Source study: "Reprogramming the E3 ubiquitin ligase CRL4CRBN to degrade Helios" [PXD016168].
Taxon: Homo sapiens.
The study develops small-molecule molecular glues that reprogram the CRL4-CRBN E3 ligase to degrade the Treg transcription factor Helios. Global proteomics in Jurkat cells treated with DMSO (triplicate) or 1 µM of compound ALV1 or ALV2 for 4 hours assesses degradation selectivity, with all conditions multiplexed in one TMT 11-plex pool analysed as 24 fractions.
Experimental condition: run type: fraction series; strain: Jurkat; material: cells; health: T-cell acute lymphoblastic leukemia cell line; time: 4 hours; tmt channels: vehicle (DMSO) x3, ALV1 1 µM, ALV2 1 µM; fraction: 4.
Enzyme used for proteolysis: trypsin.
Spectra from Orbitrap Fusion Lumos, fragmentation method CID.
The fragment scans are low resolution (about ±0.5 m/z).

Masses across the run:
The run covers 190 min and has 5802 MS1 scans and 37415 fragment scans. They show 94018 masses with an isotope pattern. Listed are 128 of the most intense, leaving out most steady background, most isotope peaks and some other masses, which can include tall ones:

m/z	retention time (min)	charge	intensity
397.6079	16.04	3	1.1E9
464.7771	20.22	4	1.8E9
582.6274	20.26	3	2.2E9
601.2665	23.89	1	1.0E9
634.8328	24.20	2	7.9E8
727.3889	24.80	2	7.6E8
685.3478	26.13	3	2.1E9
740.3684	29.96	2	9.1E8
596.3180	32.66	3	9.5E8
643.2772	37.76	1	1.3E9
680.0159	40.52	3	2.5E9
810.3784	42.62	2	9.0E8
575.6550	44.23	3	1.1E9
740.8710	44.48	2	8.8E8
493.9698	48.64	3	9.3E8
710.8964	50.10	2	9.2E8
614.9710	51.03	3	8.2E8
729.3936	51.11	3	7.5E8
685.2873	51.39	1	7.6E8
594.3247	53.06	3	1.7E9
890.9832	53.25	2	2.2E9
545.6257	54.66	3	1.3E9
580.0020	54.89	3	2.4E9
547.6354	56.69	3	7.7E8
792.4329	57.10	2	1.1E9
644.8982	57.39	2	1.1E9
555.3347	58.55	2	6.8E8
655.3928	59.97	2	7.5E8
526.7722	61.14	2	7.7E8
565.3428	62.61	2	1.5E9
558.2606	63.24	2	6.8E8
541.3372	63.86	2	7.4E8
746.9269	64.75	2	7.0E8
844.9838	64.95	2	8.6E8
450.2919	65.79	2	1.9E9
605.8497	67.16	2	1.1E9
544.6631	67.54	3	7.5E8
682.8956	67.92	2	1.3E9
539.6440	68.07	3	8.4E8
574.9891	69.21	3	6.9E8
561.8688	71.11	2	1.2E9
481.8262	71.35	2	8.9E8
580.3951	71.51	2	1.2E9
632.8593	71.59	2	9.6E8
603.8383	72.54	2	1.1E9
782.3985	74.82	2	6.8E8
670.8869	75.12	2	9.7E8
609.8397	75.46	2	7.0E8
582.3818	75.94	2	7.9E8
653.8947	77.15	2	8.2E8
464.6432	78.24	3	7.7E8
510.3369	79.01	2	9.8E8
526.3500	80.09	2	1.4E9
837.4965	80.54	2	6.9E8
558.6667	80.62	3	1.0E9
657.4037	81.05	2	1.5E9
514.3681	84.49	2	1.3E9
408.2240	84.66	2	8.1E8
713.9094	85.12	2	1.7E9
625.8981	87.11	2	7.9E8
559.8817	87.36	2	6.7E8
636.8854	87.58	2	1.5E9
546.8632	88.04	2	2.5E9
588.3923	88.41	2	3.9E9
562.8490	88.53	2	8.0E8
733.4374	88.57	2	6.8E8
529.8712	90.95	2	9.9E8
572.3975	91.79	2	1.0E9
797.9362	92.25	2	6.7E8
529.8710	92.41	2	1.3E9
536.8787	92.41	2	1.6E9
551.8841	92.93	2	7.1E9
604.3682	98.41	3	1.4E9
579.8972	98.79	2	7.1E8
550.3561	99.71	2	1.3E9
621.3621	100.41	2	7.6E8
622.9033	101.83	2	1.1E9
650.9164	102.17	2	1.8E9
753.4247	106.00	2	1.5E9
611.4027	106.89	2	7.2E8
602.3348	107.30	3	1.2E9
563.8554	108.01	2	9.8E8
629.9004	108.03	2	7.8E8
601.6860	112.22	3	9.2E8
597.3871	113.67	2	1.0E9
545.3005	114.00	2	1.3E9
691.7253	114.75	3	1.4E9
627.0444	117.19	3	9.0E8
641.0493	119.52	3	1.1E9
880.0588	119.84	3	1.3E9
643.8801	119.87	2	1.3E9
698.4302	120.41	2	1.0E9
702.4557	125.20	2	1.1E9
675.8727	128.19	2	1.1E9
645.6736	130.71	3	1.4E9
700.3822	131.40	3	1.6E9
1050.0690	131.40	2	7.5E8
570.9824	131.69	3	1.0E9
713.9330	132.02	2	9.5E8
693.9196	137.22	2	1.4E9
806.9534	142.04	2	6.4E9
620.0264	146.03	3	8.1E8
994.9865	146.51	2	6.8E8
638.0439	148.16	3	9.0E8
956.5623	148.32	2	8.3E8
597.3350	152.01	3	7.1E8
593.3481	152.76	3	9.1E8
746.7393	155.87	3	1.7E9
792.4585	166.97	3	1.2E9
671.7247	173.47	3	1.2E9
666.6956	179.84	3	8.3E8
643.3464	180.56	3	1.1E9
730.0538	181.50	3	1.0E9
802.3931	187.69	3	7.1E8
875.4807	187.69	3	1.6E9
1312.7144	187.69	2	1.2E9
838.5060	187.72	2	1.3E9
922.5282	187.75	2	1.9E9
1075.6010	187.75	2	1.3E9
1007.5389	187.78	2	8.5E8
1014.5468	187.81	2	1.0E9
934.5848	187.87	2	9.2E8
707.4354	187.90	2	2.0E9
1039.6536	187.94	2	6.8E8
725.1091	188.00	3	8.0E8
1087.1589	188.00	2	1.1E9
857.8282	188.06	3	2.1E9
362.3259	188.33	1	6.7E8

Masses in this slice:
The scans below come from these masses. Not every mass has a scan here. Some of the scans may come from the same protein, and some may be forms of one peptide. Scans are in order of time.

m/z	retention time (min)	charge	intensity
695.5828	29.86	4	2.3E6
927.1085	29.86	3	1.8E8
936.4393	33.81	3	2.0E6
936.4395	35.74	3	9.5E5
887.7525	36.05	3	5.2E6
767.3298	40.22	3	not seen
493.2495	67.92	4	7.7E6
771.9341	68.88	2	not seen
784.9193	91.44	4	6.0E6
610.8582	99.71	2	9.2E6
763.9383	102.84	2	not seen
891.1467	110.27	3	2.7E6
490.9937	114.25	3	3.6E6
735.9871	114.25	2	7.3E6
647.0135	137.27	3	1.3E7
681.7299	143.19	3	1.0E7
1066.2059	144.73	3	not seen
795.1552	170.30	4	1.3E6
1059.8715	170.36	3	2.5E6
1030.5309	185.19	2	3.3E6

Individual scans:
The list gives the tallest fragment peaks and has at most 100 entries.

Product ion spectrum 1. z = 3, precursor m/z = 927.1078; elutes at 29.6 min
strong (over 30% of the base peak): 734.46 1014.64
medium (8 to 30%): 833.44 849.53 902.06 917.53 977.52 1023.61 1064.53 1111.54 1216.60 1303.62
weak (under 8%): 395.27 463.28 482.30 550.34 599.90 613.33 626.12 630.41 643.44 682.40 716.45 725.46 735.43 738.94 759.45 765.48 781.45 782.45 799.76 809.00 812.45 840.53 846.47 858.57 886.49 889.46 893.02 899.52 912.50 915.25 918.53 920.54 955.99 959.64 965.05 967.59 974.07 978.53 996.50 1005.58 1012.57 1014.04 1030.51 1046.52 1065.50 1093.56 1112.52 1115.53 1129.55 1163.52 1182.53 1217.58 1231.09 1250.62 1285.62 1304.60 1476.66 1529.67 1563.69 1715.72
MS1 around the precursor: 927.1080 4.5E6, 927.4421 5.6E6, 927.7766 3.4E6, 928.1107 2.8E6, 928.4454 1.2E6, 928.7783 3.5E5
Assignment: (+229.16)-SPSEESAPTTSPESVSGSVPSSGSSGR (prob. 99%)
From: UV excision repair protein RAD23 homolog A (RAD23A, P54725)
Matched peaks: 734.46 is y8, 1014.64 is b19-H2O(2+) or b8, 849.53 is b15-H2O(2+), 917.53 is b7, 1064.53 is y12, 1303.62 is b11, 1216.60 is b10, 833.44 is y9, 1023.61 is b19(2+), 977.52 is y11, 902.06 is b16(2+), 735.43 is y8 iso1, 965.05 is b18-H2O(2+), 974.07 is b18(2+), 899.52 is b7-H2O, 738.94 is y16(2+), 858.57 is b15(2+), 1476.66 is y16, 1115.53 is b9, 846.47 is b6, 759.45 is b5, 1046.52 is y12-H2O, 1304.60 is b11 iso1, 1065.50 is y12 iso1, 918.53 is b7 iso1, 1250.62 is y14, 1217.58 is b10 iso1, 978.53 is y11 iso1

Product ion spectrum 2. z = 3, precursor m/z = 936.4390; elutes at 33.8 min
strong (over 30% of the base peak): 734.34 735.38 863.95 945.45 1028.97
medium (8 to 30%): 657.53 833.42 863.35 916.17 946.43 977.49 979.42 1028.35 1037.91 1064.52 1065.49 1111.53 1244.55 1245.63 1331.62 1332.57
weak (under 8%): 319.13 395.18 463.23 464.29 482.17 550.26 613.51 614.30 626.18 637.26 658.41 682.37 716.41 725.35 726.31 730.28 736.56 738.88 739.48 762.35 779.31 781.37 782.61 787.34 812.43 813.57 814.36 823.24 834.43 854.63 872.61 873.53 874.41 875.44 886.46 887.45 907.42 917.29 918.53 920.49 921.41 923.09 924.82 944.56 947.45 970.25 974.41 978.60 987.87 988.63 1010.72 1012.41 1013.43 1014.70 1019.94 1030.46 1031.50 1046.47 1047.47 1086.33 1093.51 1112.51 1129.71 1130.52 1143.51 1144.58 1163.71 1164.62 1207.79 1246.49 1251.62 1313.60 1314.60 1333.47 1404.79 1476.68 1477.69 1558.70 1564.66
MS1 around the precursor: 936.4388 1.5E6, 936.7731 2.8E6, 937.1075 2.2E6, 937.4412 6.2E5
Assignment: (+229.16)-SPS(+27.99)EESAPTTSPESVSGSVPSSGSSGR (prob. 45%); (+229.16)-S(+27.99)PSEESAPTTSPESVSGSVPSSGSSGR (prob. 40%); anything else (prob. 15%)
From: UV excision repair protein RAD23 homolog A (RAD23A, P54725)
Matched peaks (first sequence): 734.34 is y8, 1028.97 is b19-H2O(2+), 735.38 is y8 iso1, 945.45 is b7, 946.43 is b7 iso1, 1064.52 is y12, 1331.62 is b11, 1037.91 is b19(2+), 863.35 is b15-H2O(2+), 1332.57 is b11 iso1, 1065.49 is y12 iso1, 916.17 is b16(2+), 1244.55 is b10, 1245.63 is b10 iso1, 977.49 is y11, 833.42 is y9, 979.42 is b18-H2O(2+) or b18-NH3(2+), 978.60 is y11 iso1, 872.61 is b15(2+), 834.43 is y9 iso1, 874.41 is b6, 1129.71 is b21(2+), 738.88 is y16(2+), 1143.51 is b9, 787.34 is b5, 920.49 is y10, 716.41 is y8-H2O, 1476.68 is y16, 1144.58 is b9 iso1, 875.44 is b6 iso1, 987.87 is b18(2+), 921.41 is y10 iso1

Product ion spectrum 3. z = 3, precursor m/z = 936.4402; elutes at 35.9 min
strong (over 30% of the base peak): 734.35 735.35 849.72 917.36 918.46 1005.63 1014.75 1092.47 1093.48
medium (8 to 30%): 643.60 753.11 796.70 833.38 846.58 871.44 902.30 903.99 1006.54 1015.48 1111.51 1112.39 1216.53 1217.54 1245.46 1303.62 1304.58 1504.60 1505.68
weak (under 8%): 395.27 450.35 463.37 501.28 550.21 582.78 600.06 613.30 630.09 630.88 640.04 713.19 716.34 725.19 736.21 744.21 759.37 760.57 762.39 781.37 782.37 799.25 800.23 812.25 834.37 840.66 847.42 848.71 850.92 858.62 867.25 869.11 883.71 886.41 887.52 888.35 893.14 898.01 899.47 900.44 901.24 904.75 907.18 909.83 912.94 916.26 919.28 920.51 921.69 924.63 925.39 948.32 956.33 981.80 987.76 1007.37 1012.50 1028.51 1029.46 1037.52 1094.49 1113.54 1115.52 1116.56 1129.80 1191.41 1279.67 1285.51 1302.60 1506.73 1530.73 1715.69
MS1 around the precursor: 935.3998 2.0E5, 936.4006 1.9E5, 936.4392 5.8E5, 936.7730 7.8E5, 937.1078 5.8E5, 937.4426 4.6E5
Compared with scan 1, this peptide measures about 28.00 Da heavier. Recurring here: scan 1's b6, b7, b9, b10, b11, b16(2+), y8 and y9. Shifted by that mass, divided by the ion's charge: scan 1's b19(2+) to 1037.52, y11 to 1005.63, y12 to 1092.47, y16 to 1504.60, y16(2+) to 753.11.
Assignment: (+229.16)-SPSEESAPTTSPESVSGS(+27.99)VPSSGSSGR (prob. 80%); (+229.16)-SPSEESAPTTSPESVS(+27.99)GSVPSSGSSGR (prob. 5%)
From: UV excision repair protein RAD23 homolog A (RAD23A, P54725)
Matched peaks (first sequence): 734.35 is y8, 917.36 is b7, 849.72 is b15-H2O(2+), 1014.75 is b8, 1092.47 is y12, 735.35 is y8 iso1, 918.46 is b7 iso1, 1005.63 is y11, 1093.48 is y12 iso1, 1303.62 is b11, 902.30 is b16(2+), 753.11 is y16(2+), 1304.58 is b11 iso1, 1216.53 is b10, 1217.54 is b10 iso1, 1006.54 is y11 iso1, 833.38 is y9, 846.58 is b6, 1245.46 is b24(2+), 1504.60 is y16, 796.70 is y17(2+), 1115.52 is b9, 847.42 is b6 iso1, 1715.69 is b15, 948.32 is y10, 550.21 is y6, 640.04 is y14(2+), 759.37 is b5, 834.37 is y9 iso1, 1191.41 is y13, 1037.52 is b19(2+), 899.47 is b7-H2O, 463.37 is y5, 501.28 is b3, 716.34 is y8-H2O

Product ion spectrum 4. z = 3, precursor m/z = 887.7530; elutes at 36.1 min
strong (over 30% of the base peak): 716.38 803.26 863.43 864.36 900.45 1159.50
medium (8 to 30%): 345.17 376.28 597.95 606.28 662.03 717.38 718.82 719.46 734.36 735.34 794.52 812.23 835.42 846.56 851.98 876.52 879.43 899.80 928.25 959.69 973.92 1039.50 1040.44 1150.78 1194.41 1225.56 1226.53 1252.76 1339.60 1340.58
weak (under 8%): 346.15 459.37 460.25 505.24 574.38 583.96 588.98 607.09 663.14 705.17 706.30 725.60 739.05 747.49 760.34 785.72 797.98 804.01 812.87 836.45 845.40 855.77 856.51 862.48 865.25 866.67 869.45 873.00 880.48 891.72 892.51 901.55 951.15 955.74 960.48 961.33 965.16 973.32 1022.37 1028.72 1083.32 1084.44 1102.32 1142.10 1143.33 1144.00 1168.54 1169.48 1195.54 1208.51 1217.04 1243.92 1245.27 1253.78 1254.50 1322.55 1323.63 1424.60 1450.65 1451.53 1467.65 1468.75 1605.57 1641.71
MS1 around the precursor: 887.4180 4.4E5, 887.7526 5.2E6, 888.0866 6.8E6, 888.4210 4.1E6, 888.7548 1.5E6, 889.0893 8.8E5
Assignment: (+229.16)-NN(+0.98)FGAEPPHQNGEC(+57.02)YPNEK(+229.16) (prob. 55%); (+229.16)-N(+0.98)NFGAEPPHQNGEC(+57.02)YPNEK(+229.16) (prob. 45%)
From: Heat shock protein 105 kDa (HSPH1, Q92598)
Matched peaks (first sequence): 863.43 is b6, 1159.50 is y18(2+), 716.38 is y4, 864.36 is b6 iso1, 803.26 is y11(2+), 717.38 is y4 iso1, 812.23 is b13(2+), 662.03 is b10(2+), 899.80 is y13(2+), 597.95 is b9(2+), 1339.60 is y9, 1340.58 is y9 iso1, 1040.44 is b8-NH3, 734.36 is b5 or y10(2+), 1039.50 is y6, 1225.56 is y8, 879.43 is y5, 1194.41 is b9, 1226.53 is y8 iso1, 835.42 is a6, 376.28 is y1, 718.82 is b11(2+), 606.28 is b3, 862.48 is y5-NH3, 747.49 is b12(2+), 1195.54 is b9 iso1, 880.48 is y5 iso1, 1467.65 is y10, 1168.54 is y7, 1450.65 is y10-NH3, 1169.48 is y7 iso1, 607.09 is b3 iso1, 845.40 is b6-H2O, 1208.51 is y8-NH3, 459.37 is b2, 505.24 is y2

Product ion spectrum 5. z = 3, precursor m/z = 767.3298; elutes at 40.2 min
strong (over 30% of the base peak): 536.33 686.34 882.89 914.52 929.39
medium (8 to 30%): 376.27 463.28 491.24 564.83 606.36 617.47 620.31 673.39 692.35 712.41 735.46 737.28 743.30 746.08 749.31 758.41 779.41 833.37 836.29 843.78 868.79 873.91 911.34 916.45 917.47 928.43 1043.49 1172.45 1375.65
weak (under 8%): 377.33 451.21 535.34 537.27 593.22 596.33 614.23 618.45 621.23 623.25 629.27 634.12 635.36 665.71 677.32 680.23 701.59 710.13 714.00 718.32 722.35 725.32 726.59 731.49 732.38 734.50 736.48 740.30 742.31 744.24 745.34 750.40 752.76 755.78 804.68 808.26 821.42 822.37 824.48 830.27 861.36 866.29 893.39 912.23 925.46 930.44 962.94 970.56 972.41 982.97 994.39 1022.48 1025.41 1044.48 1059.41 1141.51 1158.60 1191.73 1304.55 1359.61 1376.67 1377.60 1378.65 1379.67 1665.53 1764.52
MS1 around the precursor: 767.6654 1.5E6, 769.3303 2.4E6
Assignment: TYADYESVNEC(+57.02)M(+15.99)EGVC(+57.02)K(+229.16) (prob. 99%)
From: Enhancer of rudimentary homolog (ERH, P84090)
Matched peaks: 536.33 is y2, 686.34 is y9(2+), 882.89 is b15(2+), 929.39 is b8, 743.30 is b6, 911.34 is b8-H2O, 564.83 is y7(2+), 620.31 is y8-H2O(2+), 376.27 is y1, 1043.49 is b9, 843.78 is y12(2+), 692.35 is y4, 873.91 is b15-H2O(2+), 1172.45 is b10, 833.37 is b14(2+), 916.45 is y13-H2O(2+), 779.41 is y11(2+), 725.32 is b6-H2O, 614.23 is b5, 925.46 is y13(2+), 635.36 is y3, 740.30 is b12(2+), 744.24 is b6 iso1, 982.97 is y14(2+), 629.27 is y8(2+), 821.42 is y5, 537.27 is y2 iso1, 830.27 is b7, 1665.53 is b14, 912.23 is b8-H2O iso1, 1025.41 is b9-H2O, 451.21 is b4, 596.33 is b5-H2O, 962.94 is b16(2+), 1044.48 is b9 iso1, 930.44 is b8 iso1, 377.33 is y1 iso1

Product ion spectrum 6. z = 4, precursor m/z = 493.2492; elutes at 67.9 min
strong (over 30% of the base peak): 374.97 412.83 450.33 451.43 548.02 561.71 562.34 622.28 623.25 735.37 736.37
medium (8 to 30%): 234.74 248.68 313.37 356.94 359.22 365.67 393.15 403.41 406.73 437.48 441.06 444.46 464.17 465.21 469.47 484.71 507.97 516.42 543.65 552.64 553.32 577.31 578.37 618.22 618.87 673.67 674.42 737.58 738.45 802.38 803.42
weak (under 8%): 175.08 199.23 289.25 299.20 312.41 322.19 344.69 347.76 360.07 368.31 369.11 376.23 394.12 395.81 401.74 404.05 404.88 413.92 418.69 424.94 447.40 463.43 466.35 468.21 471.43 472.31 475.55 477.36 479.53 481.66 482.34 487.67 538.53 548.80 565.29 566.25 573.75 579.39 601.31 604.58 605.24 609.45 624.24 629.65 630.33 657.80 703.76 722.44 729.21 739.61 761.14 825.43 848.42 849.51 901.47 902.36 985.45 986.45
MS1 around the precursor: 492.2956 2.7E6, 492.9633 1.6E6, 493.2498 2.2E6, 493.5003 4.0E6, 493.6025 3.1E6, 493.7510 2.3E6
Assignment: (+229.16)-EHESLC(+57.02)HILGDFQR (prob. 99%)
From: DNA replication ATP-dependent helicase/nuclease DNA2 (DNA2, P51530)
Matched peaks: 412.83 is b8(3+), 561.71 is b7(2+), 622.28 is y5, 735.37 is y6, 450.33 is y3, 374.97 is b7(3+), 507.97 is b11(3+), 673.67 is y11(2+), 313.37 is b3(2+), 248.68 is b2(2+), 469.47 is b10(3+), 359.22 is b1, 618.22 is b8(2+), 356.94 is b4(2+), 565.29 is y4, 424.94 is y7(2+), 360.07 is b1 iso1, 566.25 is y4 iso1, 825.43 is b5, 848.42 is y7, 175.08 is y1

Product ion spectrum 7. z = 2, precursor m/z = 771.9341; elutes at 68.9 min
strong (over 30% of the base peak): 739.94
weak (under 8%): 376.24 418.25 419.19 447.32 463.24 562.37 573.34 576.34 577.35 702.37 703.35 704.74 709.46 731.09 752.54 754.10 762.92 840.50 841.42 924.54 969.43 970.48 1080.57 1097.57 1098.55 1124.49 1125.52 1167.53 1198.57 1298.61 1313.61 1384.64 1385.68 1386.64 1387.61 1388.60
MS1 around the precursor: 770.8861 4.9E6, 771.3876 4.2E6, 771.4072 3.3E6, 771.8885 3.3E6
Assignment: (+229.16)-LM(+15.99)ENTFVSK(+229.16) (prob. 90%)
From: DNA replication ATP-dependent helicase/nuclease DNA2 (DNA2, P51530)
Matched peaks: 762.92 is precursor-H2O(2+), 376.24 is y1

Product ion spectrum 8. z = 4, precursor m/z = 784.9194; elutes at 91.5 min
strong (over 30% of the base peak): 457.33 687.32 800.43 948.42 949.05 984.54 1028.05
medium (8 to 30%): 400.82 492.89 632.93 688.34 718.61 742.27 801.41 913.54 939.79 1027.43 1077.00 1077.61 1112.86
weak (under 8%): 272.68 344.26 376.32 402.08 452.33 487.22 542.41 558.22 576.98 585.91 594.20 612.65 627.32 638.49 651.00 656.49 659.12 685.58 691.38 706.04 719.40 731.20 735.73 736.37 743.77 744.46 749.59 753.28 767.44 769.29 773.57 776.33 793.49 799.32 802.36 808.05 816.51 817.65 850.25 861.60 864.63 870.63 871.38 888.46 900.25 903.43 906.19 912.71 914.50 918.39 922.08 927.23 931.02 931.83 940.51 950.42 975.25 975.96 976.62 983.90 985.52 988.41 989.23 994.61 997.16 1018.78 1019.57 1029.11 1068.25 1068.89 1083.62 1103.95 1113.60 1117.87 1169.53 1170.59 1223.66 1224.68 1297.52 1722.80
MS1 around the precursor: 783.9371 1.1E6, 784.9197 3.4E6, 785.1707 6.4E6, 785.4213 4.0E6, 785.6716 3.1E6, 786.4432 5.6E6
Assignment: (+229.16)-EAGAELLAVSAPALQGSRPGETEENVRR (prob. 99%)
From: ATPase family gene 2 protein homolog B (AFG2B, Q9BVQ7)
Matched peaks: 948.42 is y17(2+), 800.43 is b6, 457.33 is b7(2+), 687.32 is b5, 984.54 is b8, 1027.43 is y19(2+), 492.89 is b8(2+), 632.93 is y17(3+), 1112.86 is y21(2+), 801.41 is b6 iso1, 400.82 is b6(2+), 939.79 is y17-H2O(2+) or y17-NH3(2+), 913.54 is b7, 742.27 is y21(3+), 718.61 is y20(3+), 1077.00 is y20(2+), 688.34 is b5 iso1, 985.52 is b8 iso1, 983.90 is y18(2+), 914.50 is b7 iso1, 864.63 is y15(2+), 1117.87 is b21(2+), 808.05 is y14(2+), 452.33 is y7(2+), 558.22 is b4, 1083.62 is b9

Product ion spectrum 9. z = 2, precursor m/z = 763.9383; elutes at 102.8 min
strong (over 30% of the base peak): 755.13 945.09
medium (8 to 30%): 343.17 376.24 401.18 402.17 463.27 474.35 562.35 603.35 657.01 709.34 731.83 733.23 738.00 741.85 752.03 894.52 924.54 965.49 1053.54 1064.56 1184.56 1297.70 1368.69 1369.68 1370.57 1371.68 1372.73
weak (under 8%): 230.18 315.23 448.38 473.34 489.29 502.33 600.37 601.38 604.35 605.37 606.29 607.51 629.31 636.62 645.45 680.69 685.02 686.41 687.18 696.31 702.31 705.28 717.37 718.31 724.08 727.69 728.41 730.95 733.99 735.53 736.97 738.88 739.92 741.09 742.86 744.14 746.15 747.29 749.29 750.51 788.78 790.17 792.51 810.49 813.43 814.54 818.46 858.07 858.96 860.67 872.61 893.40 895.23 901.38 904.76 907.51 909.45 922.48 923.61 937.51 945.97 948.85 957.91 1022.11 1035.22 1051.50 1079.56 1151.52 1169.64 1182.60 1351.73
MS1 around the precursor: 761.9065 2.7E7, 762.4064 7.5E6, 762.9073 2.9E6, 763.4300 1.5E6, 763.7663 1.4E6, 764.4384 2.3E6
Assignment: (+229.16)-LMENTFVSK(+229.16) (prob. 99%)
From: DNA replication ATP-dependent helicase/nuclease DNA2 (DNA2, P51530)
Matched peaks: 755.13 is precursor-H2O(2+), 1184.56 is y8, 924.54 is y6, 463.27 is y2, 1053.54 is y7, 1064.56 is b7, 603.35 is b3, 709.34 is y4, 376.24 is y1, 474.35 is b2, 343.17 is b1, 562.35 is y3, 965.49 is b6, 810.49 is y5, 717.37 is b4, 818.46 is b5, 1151.52 is b8, 315.23 is a1, 792.51 is y5-H2O, 937.51 is a6, 604.35 is b3 iso1, 718.31 is b4 iso1, 907.51 is y6-NH3

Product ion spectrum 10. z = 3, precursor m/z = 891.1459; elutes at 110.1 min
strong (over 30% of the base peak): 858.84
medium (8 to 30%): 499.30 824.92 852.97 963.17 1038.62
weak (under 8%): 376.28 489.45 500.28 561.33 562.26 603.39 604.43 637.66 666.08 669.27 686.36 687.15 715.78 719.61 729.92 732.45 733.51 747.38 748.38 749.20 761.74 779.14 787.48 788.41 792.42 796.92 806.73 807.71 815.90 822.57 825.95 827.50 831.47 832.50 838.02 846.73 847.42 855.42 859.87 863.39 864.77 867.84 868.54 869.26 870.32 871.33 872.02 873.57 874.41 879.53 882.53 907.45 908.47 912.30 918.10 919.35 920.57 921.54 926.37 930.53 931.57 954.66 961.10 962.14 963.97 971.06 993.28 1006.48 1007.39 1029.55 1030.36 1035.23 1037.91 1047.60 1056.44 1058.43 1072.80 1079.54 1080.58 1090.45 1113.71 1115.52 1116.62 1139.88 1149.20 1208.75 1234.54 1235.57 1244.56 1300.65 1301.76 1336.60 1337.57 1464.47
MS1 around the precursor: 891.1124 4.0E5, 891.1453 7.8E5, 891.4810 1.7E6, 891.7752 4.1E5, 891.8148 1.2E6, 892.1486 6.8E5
Assignment: (+229.16)-TVS(+79.97)PGSVSPIHGQGQVVENLK(+229.16) (prob. 80%); (+229.16)-TVSPGSVS(+79.97)PIHGQGQVVENLK(+229.16) (prob. 5%)
From: Intersectin-2 (ITSN2, Q9NZM3)
Matched peaks (first sequence): 858.84 is precursor-H3PO4(3+), 499.30 is b3-H3PO4, 824.92 is y13(2+), 719.61 is y11(2+), 831.47 is y5, 732.45 is y4, 376.28 is y1, 1300.65 is y10, 500.28 is b3-H3PO4 iso1, 832.50 is y5 iso1, 1035.23 is b18(2+), 1115.52 is y8, 930.53 is y6, 779.14 is b13(2+), 637.66 is b11-H3PO4(2+), 822.57 is b15-H3PO4(2+), 603.39 is y3, 733.51 is y4 iso1, 919.35 is b7-H2O, 1006.48 is b8-H2O, 931.57 is y6 iso1

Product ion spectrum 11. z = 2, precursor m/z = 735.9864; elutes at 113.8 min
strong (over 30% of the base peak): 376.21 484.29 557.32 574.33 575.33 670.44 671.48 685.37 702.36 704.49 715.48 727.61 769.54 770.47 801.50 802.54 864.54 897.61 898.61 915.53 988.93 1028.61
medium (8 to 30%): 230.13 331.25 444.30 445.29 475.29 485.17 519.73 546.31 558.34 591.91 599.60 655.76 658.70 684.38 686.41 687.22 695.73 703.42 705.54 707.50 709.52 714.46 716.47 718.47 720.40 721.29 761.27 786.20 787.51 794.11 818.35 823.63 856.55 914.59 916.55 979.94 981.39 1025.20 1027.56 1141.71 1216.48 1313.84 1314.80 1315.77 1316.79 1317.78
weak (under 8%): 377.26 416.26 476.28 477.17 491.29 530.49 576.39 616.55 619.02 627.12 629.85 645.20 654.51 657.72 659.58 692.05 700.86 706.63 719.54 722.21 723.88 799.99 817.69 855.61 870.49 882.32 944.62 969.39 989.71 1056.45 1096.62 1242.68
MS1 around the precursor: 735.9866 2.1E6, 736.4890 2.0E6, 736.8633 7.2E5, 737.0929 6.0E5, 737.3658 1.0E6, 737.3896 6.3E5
Assignment: (+229.16)-TILLVQPTK(+229.16) (prob. 99%)
From: Enhancer of rudimentary homolog (ERH, P84090)
Matched peaks: 574.33 is y3, 670.44 is b4, 557.32 is b3, 897.61 is b6, 769.54 is b5, 376.21 is y1, 702.36 is y4, 801.50 is y5, 444.30 is b2, 914.59 is y6, 1027.56 is y7, 684.38 is y4-H2O, 331.25 is b1, 477.17 is y2, 416.26 is a2, 377.26 is y1 iso1

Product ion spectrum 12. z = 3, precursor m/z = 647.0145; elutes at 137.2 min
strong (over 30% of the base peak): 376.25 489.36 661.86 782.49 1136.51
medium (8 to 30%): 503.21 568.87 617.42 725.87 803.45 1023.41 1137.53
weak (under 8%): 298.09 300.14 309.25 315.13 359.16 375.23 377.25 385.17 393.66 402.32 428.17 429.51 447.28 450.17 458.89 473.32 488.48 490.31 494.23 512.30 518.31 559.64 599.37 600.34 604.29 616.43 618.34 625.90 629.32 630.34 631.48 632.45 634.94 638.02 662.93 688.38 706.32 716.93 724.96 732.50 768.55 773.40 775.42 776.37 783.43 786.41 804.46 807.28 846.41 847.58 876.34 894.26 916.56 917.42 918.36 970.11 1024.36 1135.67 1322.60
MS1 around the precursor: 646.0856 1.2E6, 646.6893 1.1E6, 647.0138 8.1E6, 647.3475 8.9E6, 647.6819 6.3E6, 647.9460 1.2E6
Assignment: (+229.16)-EMSETSELWQIK(+229.16) (prob. 99%)
From: Anaphase-promoting complex subunit 1 (ANAPC1, Q9H1A4)
Matched peaks: 782.49 is b11(2+), 376.25 is y1, 661.86 is b9(2+), 489.36 is y2, 1136.51 is b8, 617.42 is y3, 568.87 is b8(2+), 725.87 is b10(2+) or y10(2+), 1023.41 is b7, 503.21 is b7-H2O(2+), 803.45 is y4, 1137.53 is b8 iso1, 402.32 is y4(2+), 512.30 is b7(2+), 377.25 is y1 iso1, 807.28 is b5, 618.34 is y3 iso1, 1322.60 is b9, 600.34 is y3-NH3, 309.25 is y3(2+), 804.46 is y4 iso1, 458.89 is y5(2+), 786.41 is y4-NH3, 773.40 is b11-H2O(2+), 1024.36 is b7 iso1

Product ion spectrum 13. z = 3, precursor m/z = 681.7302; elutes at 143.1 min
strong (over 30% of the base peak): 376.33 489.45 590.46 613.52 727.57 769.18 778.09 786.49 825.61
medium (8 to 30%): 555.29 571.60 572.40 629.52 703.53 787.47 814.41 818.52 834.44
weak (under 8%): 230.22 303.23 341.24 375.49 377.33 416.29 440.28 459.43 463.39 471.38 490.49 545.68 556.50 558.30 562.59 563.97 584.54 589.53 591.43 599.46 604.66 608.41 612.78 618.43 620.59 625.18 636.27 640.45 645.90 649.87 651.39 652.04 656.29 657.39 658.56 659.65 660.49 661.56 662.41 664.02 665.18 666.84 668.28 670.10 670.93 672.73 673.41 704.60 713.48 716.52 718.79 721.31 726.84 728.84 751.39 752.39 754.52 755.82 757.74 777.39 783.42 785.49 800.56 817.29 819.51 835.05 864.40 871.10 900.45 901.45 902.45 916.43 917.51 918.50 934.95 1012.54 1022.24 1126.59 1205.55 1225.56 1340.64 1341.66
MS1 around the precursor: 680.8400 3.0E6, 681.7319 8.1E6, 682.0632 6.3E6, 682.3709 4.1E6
Assignment: (+229.16)-QTVDIPENVDITLK(+229.16) (prob. 99%)
From: Large ribosomal subunit protein uL6 (RPL9, P32969)
Matched peaks: 825.61 is b13-H2O(2+), 786.49 is b5, 376.33 is y1, 613.52 is b9(2+), 590.46 is y3, 778.09 is b12(2+), 727.57 is b11(2+), 769.18 is b12-H2O(2+), 489.45 is y2, 818.52 is y5, 555.29 is b8-H2O(2+) or b8-NH3(2+), 629.52 is y9(2+), 834.44 is b13(2+) or y13-H2O(2+), 787.47 is b5 iso1, 703.53 is y4, 563.97 is b8(2+), 1340.64 is b10, 591.43 is y3 iso1, 377.33 is y1 iso1, 819.51 is y5 iso1, 800.56 is y5-H2O, 673.41 is b4, 558.30 is b3, 1126.59 is b8, 490.49 is y2 iso1, 1012.54 is b7, 471.38 is y2-H2O, 1225.56 is b9, 1341.66 is b10 iso1, 704.60 is y4 iso1

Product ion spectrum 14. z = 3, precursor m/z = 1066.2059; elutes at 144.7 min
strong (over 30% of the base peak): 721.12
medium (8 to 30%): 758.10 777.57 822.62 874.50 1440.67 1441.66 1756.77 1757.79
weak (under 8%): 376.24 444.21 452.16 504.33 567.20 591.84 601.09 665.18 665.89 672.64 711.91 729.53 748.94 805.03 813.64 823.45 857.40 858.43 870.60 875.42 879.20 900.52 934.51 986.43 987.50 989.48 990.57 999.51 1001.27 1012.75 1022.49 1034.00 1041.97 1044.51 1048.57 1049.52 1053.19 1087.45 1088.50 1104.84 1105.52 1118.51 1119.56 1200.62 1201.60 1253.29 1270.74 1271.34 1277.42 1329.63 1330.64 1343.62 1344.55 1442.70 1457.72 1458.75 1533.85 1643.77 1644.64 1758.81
Assignment: (+229.16)-VGAN(+0.98)GEVETLEQGELPPQEDPSWQK(+229.16) (prob. 90%)
From: Transcriptional repressor CTCF (CTCF, P49711)
Matched peaks: 721.12 is y10(2+), 1757.79 is b15 iso1, 1441.66 is y10 iso1, 1440.67 is y10, 1756.77 is b15, 758.10 is b13(2+), 822.62 is b14(2+), 874.50 is y5, 777.57 is y11(2+) or y4, 1200.62 is b10, 1329.63 is b11, 989.48 is y6, 986.43 is b8, 870.60 is y13(2+), 1330.64 is b11 iso1, 875.42 is y5 iso1, 729.53 is b12(2+), 1087.45 is b9, 990.57 is y6 iso1, 1644.64 is b14 iso1, 1643.77 is b14, 1457.72 is b12, 987.50 is b8 iso1, 1088.50 is b9 iso1

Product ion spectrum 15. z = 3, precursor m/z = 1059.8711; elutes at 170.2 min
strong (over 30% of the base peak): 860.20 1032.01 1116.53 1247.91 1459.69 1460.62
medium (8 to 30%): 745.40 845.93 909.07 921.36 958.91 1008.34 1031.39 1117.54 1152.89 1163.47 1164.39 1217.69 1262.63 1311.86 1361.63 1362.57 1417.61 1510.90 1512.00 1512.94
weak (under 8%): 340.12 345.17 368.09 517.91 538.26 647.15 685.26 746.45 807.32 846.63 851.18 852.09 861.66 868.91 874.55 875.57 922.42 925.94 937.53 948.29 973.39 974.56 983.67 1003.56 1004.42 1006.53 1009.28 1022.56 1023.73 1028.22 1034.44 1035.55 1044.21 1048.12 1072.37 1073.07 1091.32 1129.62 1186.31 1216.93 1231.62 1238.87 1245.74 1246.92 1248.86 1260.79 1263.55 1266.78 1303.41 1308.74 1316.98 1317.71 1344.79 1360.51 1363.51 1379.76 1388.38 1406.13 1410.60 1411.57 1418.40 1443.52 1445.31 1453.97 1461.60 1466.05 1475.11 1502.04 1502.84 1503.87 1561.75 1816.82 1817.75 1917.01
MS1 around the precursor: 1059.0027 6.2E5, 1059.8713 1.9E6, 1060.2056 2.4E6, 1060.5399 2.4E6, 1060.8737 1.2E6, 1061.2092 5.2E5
Assignment: (+229.16)-DNSTC(+57.02)NIEVVK(+229.16)PMDIEESIWSPR (prob. 99%)
From: DNA replication ATP-dependent helicase/nuclease DNA2 (DNA2, P51530)
Matched peaks: 860.20 is b11(2+), 1032.01 is b14(2+), 1459.69 is y12, 1116.53 is y9, 1008.34 is y15(2+), 909.07 is y13(2+), 1117.54 is y9 iso1, 1163.47 is b8, 1362.57 is y11, 1417.61 is y22(2+), 1361.63 is b10, 1262.63 is b9, 1164.39 is b8 iso1, 1152.89 is b16(2+), 958.91 is y14(2+), 921.36 is b6, 745.40 is y6, 874.55 is y7, 1034.44 is b7, 1260.79 is b18(2+), 1263.55 is b9 iso1, 1231.62 is y10, 1186.31 is y18(2+), 922.42 is b6 iso1, 1003.56 is y8, 807.32 is b5, 1035.55 is b7 iso1, 746.45 is y6 iso1, 1363.51 is y11 iso1, 875.57 is y7 iso1, 1004.42 is y8 iso1, 345.17 is b1

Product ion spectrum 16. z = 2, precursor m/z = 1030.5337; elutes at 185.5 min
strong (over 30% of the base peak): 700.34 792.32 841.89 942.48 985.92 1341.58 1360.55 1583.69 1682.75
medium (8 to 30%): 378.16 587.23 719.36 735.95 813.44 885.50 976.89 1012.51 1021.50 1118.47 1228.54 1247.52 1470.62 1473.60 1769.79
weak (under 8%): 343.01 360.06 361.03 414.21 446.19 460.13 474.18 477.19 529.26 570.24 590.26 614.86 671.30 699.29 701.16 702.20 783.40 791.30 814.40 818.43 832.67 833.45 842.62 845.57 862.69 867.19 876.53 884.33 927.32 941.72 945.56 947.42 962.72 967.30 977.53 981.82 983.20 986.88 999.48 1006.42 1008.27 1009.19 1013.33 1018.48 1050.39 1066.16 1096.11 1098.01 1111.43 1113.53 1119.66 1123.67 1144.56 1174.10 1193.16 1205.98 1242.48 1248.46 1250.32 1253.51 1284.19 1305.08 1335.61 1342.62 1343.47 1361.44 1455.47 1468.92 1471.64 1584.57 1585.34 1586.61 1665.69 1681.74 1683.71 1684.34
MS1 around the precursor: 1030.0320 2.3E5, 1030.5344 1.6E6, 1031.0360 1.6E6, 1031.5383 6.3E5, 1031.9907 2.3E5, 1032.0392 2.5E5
Assignment: (+229.16)-DELILEGNDIELVSNSA (prob. 99%)
From: Large ribosomal subunit protein uL6 (RPL9, P32969)
Matched peaks: 1682.75 is b13, 700.34 is b4, 942.48 is b6, 1360.55 is y13, 1341.58 is b10, 1583.69 is b12, 813.44 is b5, 1470.62 is b11, 1118.47 is y11, 1247.52 is y12, 719.36 is y7, 378.16 is y4, 1769.79 is b14, 587.23 is b3, 1473.60 is y14, 1228.54 is b9, 1021.50 is precursor-H2O(2+), 1683.71 is b13 iso1, 590.26 is y6, 474.18 is b2, 1113.53 is b8, 701.16 is b4 iso1, 360.06 is y4-H2O, 999.48 is b7, 1361.44 is y13 iso1, 477.19 is y5, 1248.46 is y12 iso1, 947.42 is y9, 1584.57 is b12 iso1, 570.24 is b3-NH3, 460.13 is y5-NH3, 446.19 is a2, 1119.66 is y11 iso1, 1471.64 is b11 iso1

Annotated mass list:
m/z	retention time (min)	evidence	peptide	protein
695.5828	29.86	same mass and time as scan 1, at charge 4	(+229.16)-SPSEESAPTTSPESVSGSVPSSGSSGR	RAD23A
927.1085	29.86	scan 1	(+229.16)-SPSEESAPTTSPESVSGSVPSSGSSGR	RAD23A
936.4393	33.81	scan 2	(+229.16)-SPS(+27.99)EESAPTTSPESVSGSVPSSGSSGR (site uncertain)	RAD23A
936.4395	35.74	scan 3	(+229.16)-SPSEESAPTTSPESVSGS(+27.99)VPSSGSSGR (site uncertain)	RAD23A
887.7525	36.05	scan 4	(+229.16)-NN(+0.98)FGAEPPHQNGEC(+57.02)YPNEK(+229.16) (site uncertain)	HSPH1
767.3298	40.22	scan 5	TYADYESVNEC(+57.02)M(+15.99)EGVC(+57.02)K(+229.16)	ERH
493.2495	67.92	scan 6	(+229.16)-EHESLC(+57.02)HILGDFQR	DNA2
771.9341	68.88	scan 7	(+229.16)-LM(+15.99)ENTFVSK(+229.16)	DNA2
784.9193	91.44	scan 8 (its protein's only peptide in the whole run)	(+229.16)-EAGAELLAVSAPALQGSRPGETEENVRR	AFG2B (rests on one peptide)
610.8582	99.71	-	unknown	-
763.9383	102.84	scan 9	(+229.16)-LMENTFVSK(+229.16)	DNA2
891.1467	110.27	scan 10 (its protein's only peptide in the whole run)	(+229.16)-TVS(+79.97)PGSVSPIHGQGQVVENLK(+229.16) (site uncertain)	ITSN2 (rests on one peptide)
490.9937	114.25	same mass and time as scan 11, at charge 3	(+229.16)-TILLVQPTK(+229.16)	ERH
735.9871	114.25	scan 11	(+229.16)-TILLVQPTK(+229.16)	ERH
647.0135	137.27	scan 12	(+229.16)-EMSETSELWQIK(+229.16)	ANAPC1
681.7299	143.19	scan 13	(+229.16)-QTVDIPENVDITLK(+229.16)	RPL9
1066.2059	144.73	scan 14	(+229.16)-VGAN(+0.98)GEVETLEQGELPPQEDPSWQK(+229.16)	CTCF
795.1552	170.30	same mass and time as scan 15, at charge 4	(+229.16)-DNSTC(+57.02)NIEVVK(+229.16)PMDIEESIWSPR	DNA2
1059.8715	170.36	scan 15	(+229.16)-DNSTC(+57.02)NIEVVK(+229.16)PMDIEESIWSPR	DNA2
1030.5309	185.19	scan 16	(+229.16)-DELILEGNDIELVSNSA	RPL9

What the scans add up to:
- Scans 5 and 11: 2 peptides of Enhancer of rudimentary homolog (ERH, P84090). These scans cover residues 4-12 and 18-34 of its 104 residues.
- Scans 6, 7, 9 and 15: 3 peptides of DNA replication ATP-dependent helicase/nuclease DNA2 (DNA2, P51530). These scans cover residues 247-269, 581-589 and 1046-1059 of its 1060 residues.
- Scans 13 and 16: 2 peptides of Large ribosomal subunit protein uL6 (RPL9, P32969). These scans cover residues 8-21 and 142-158 of its 192 residues.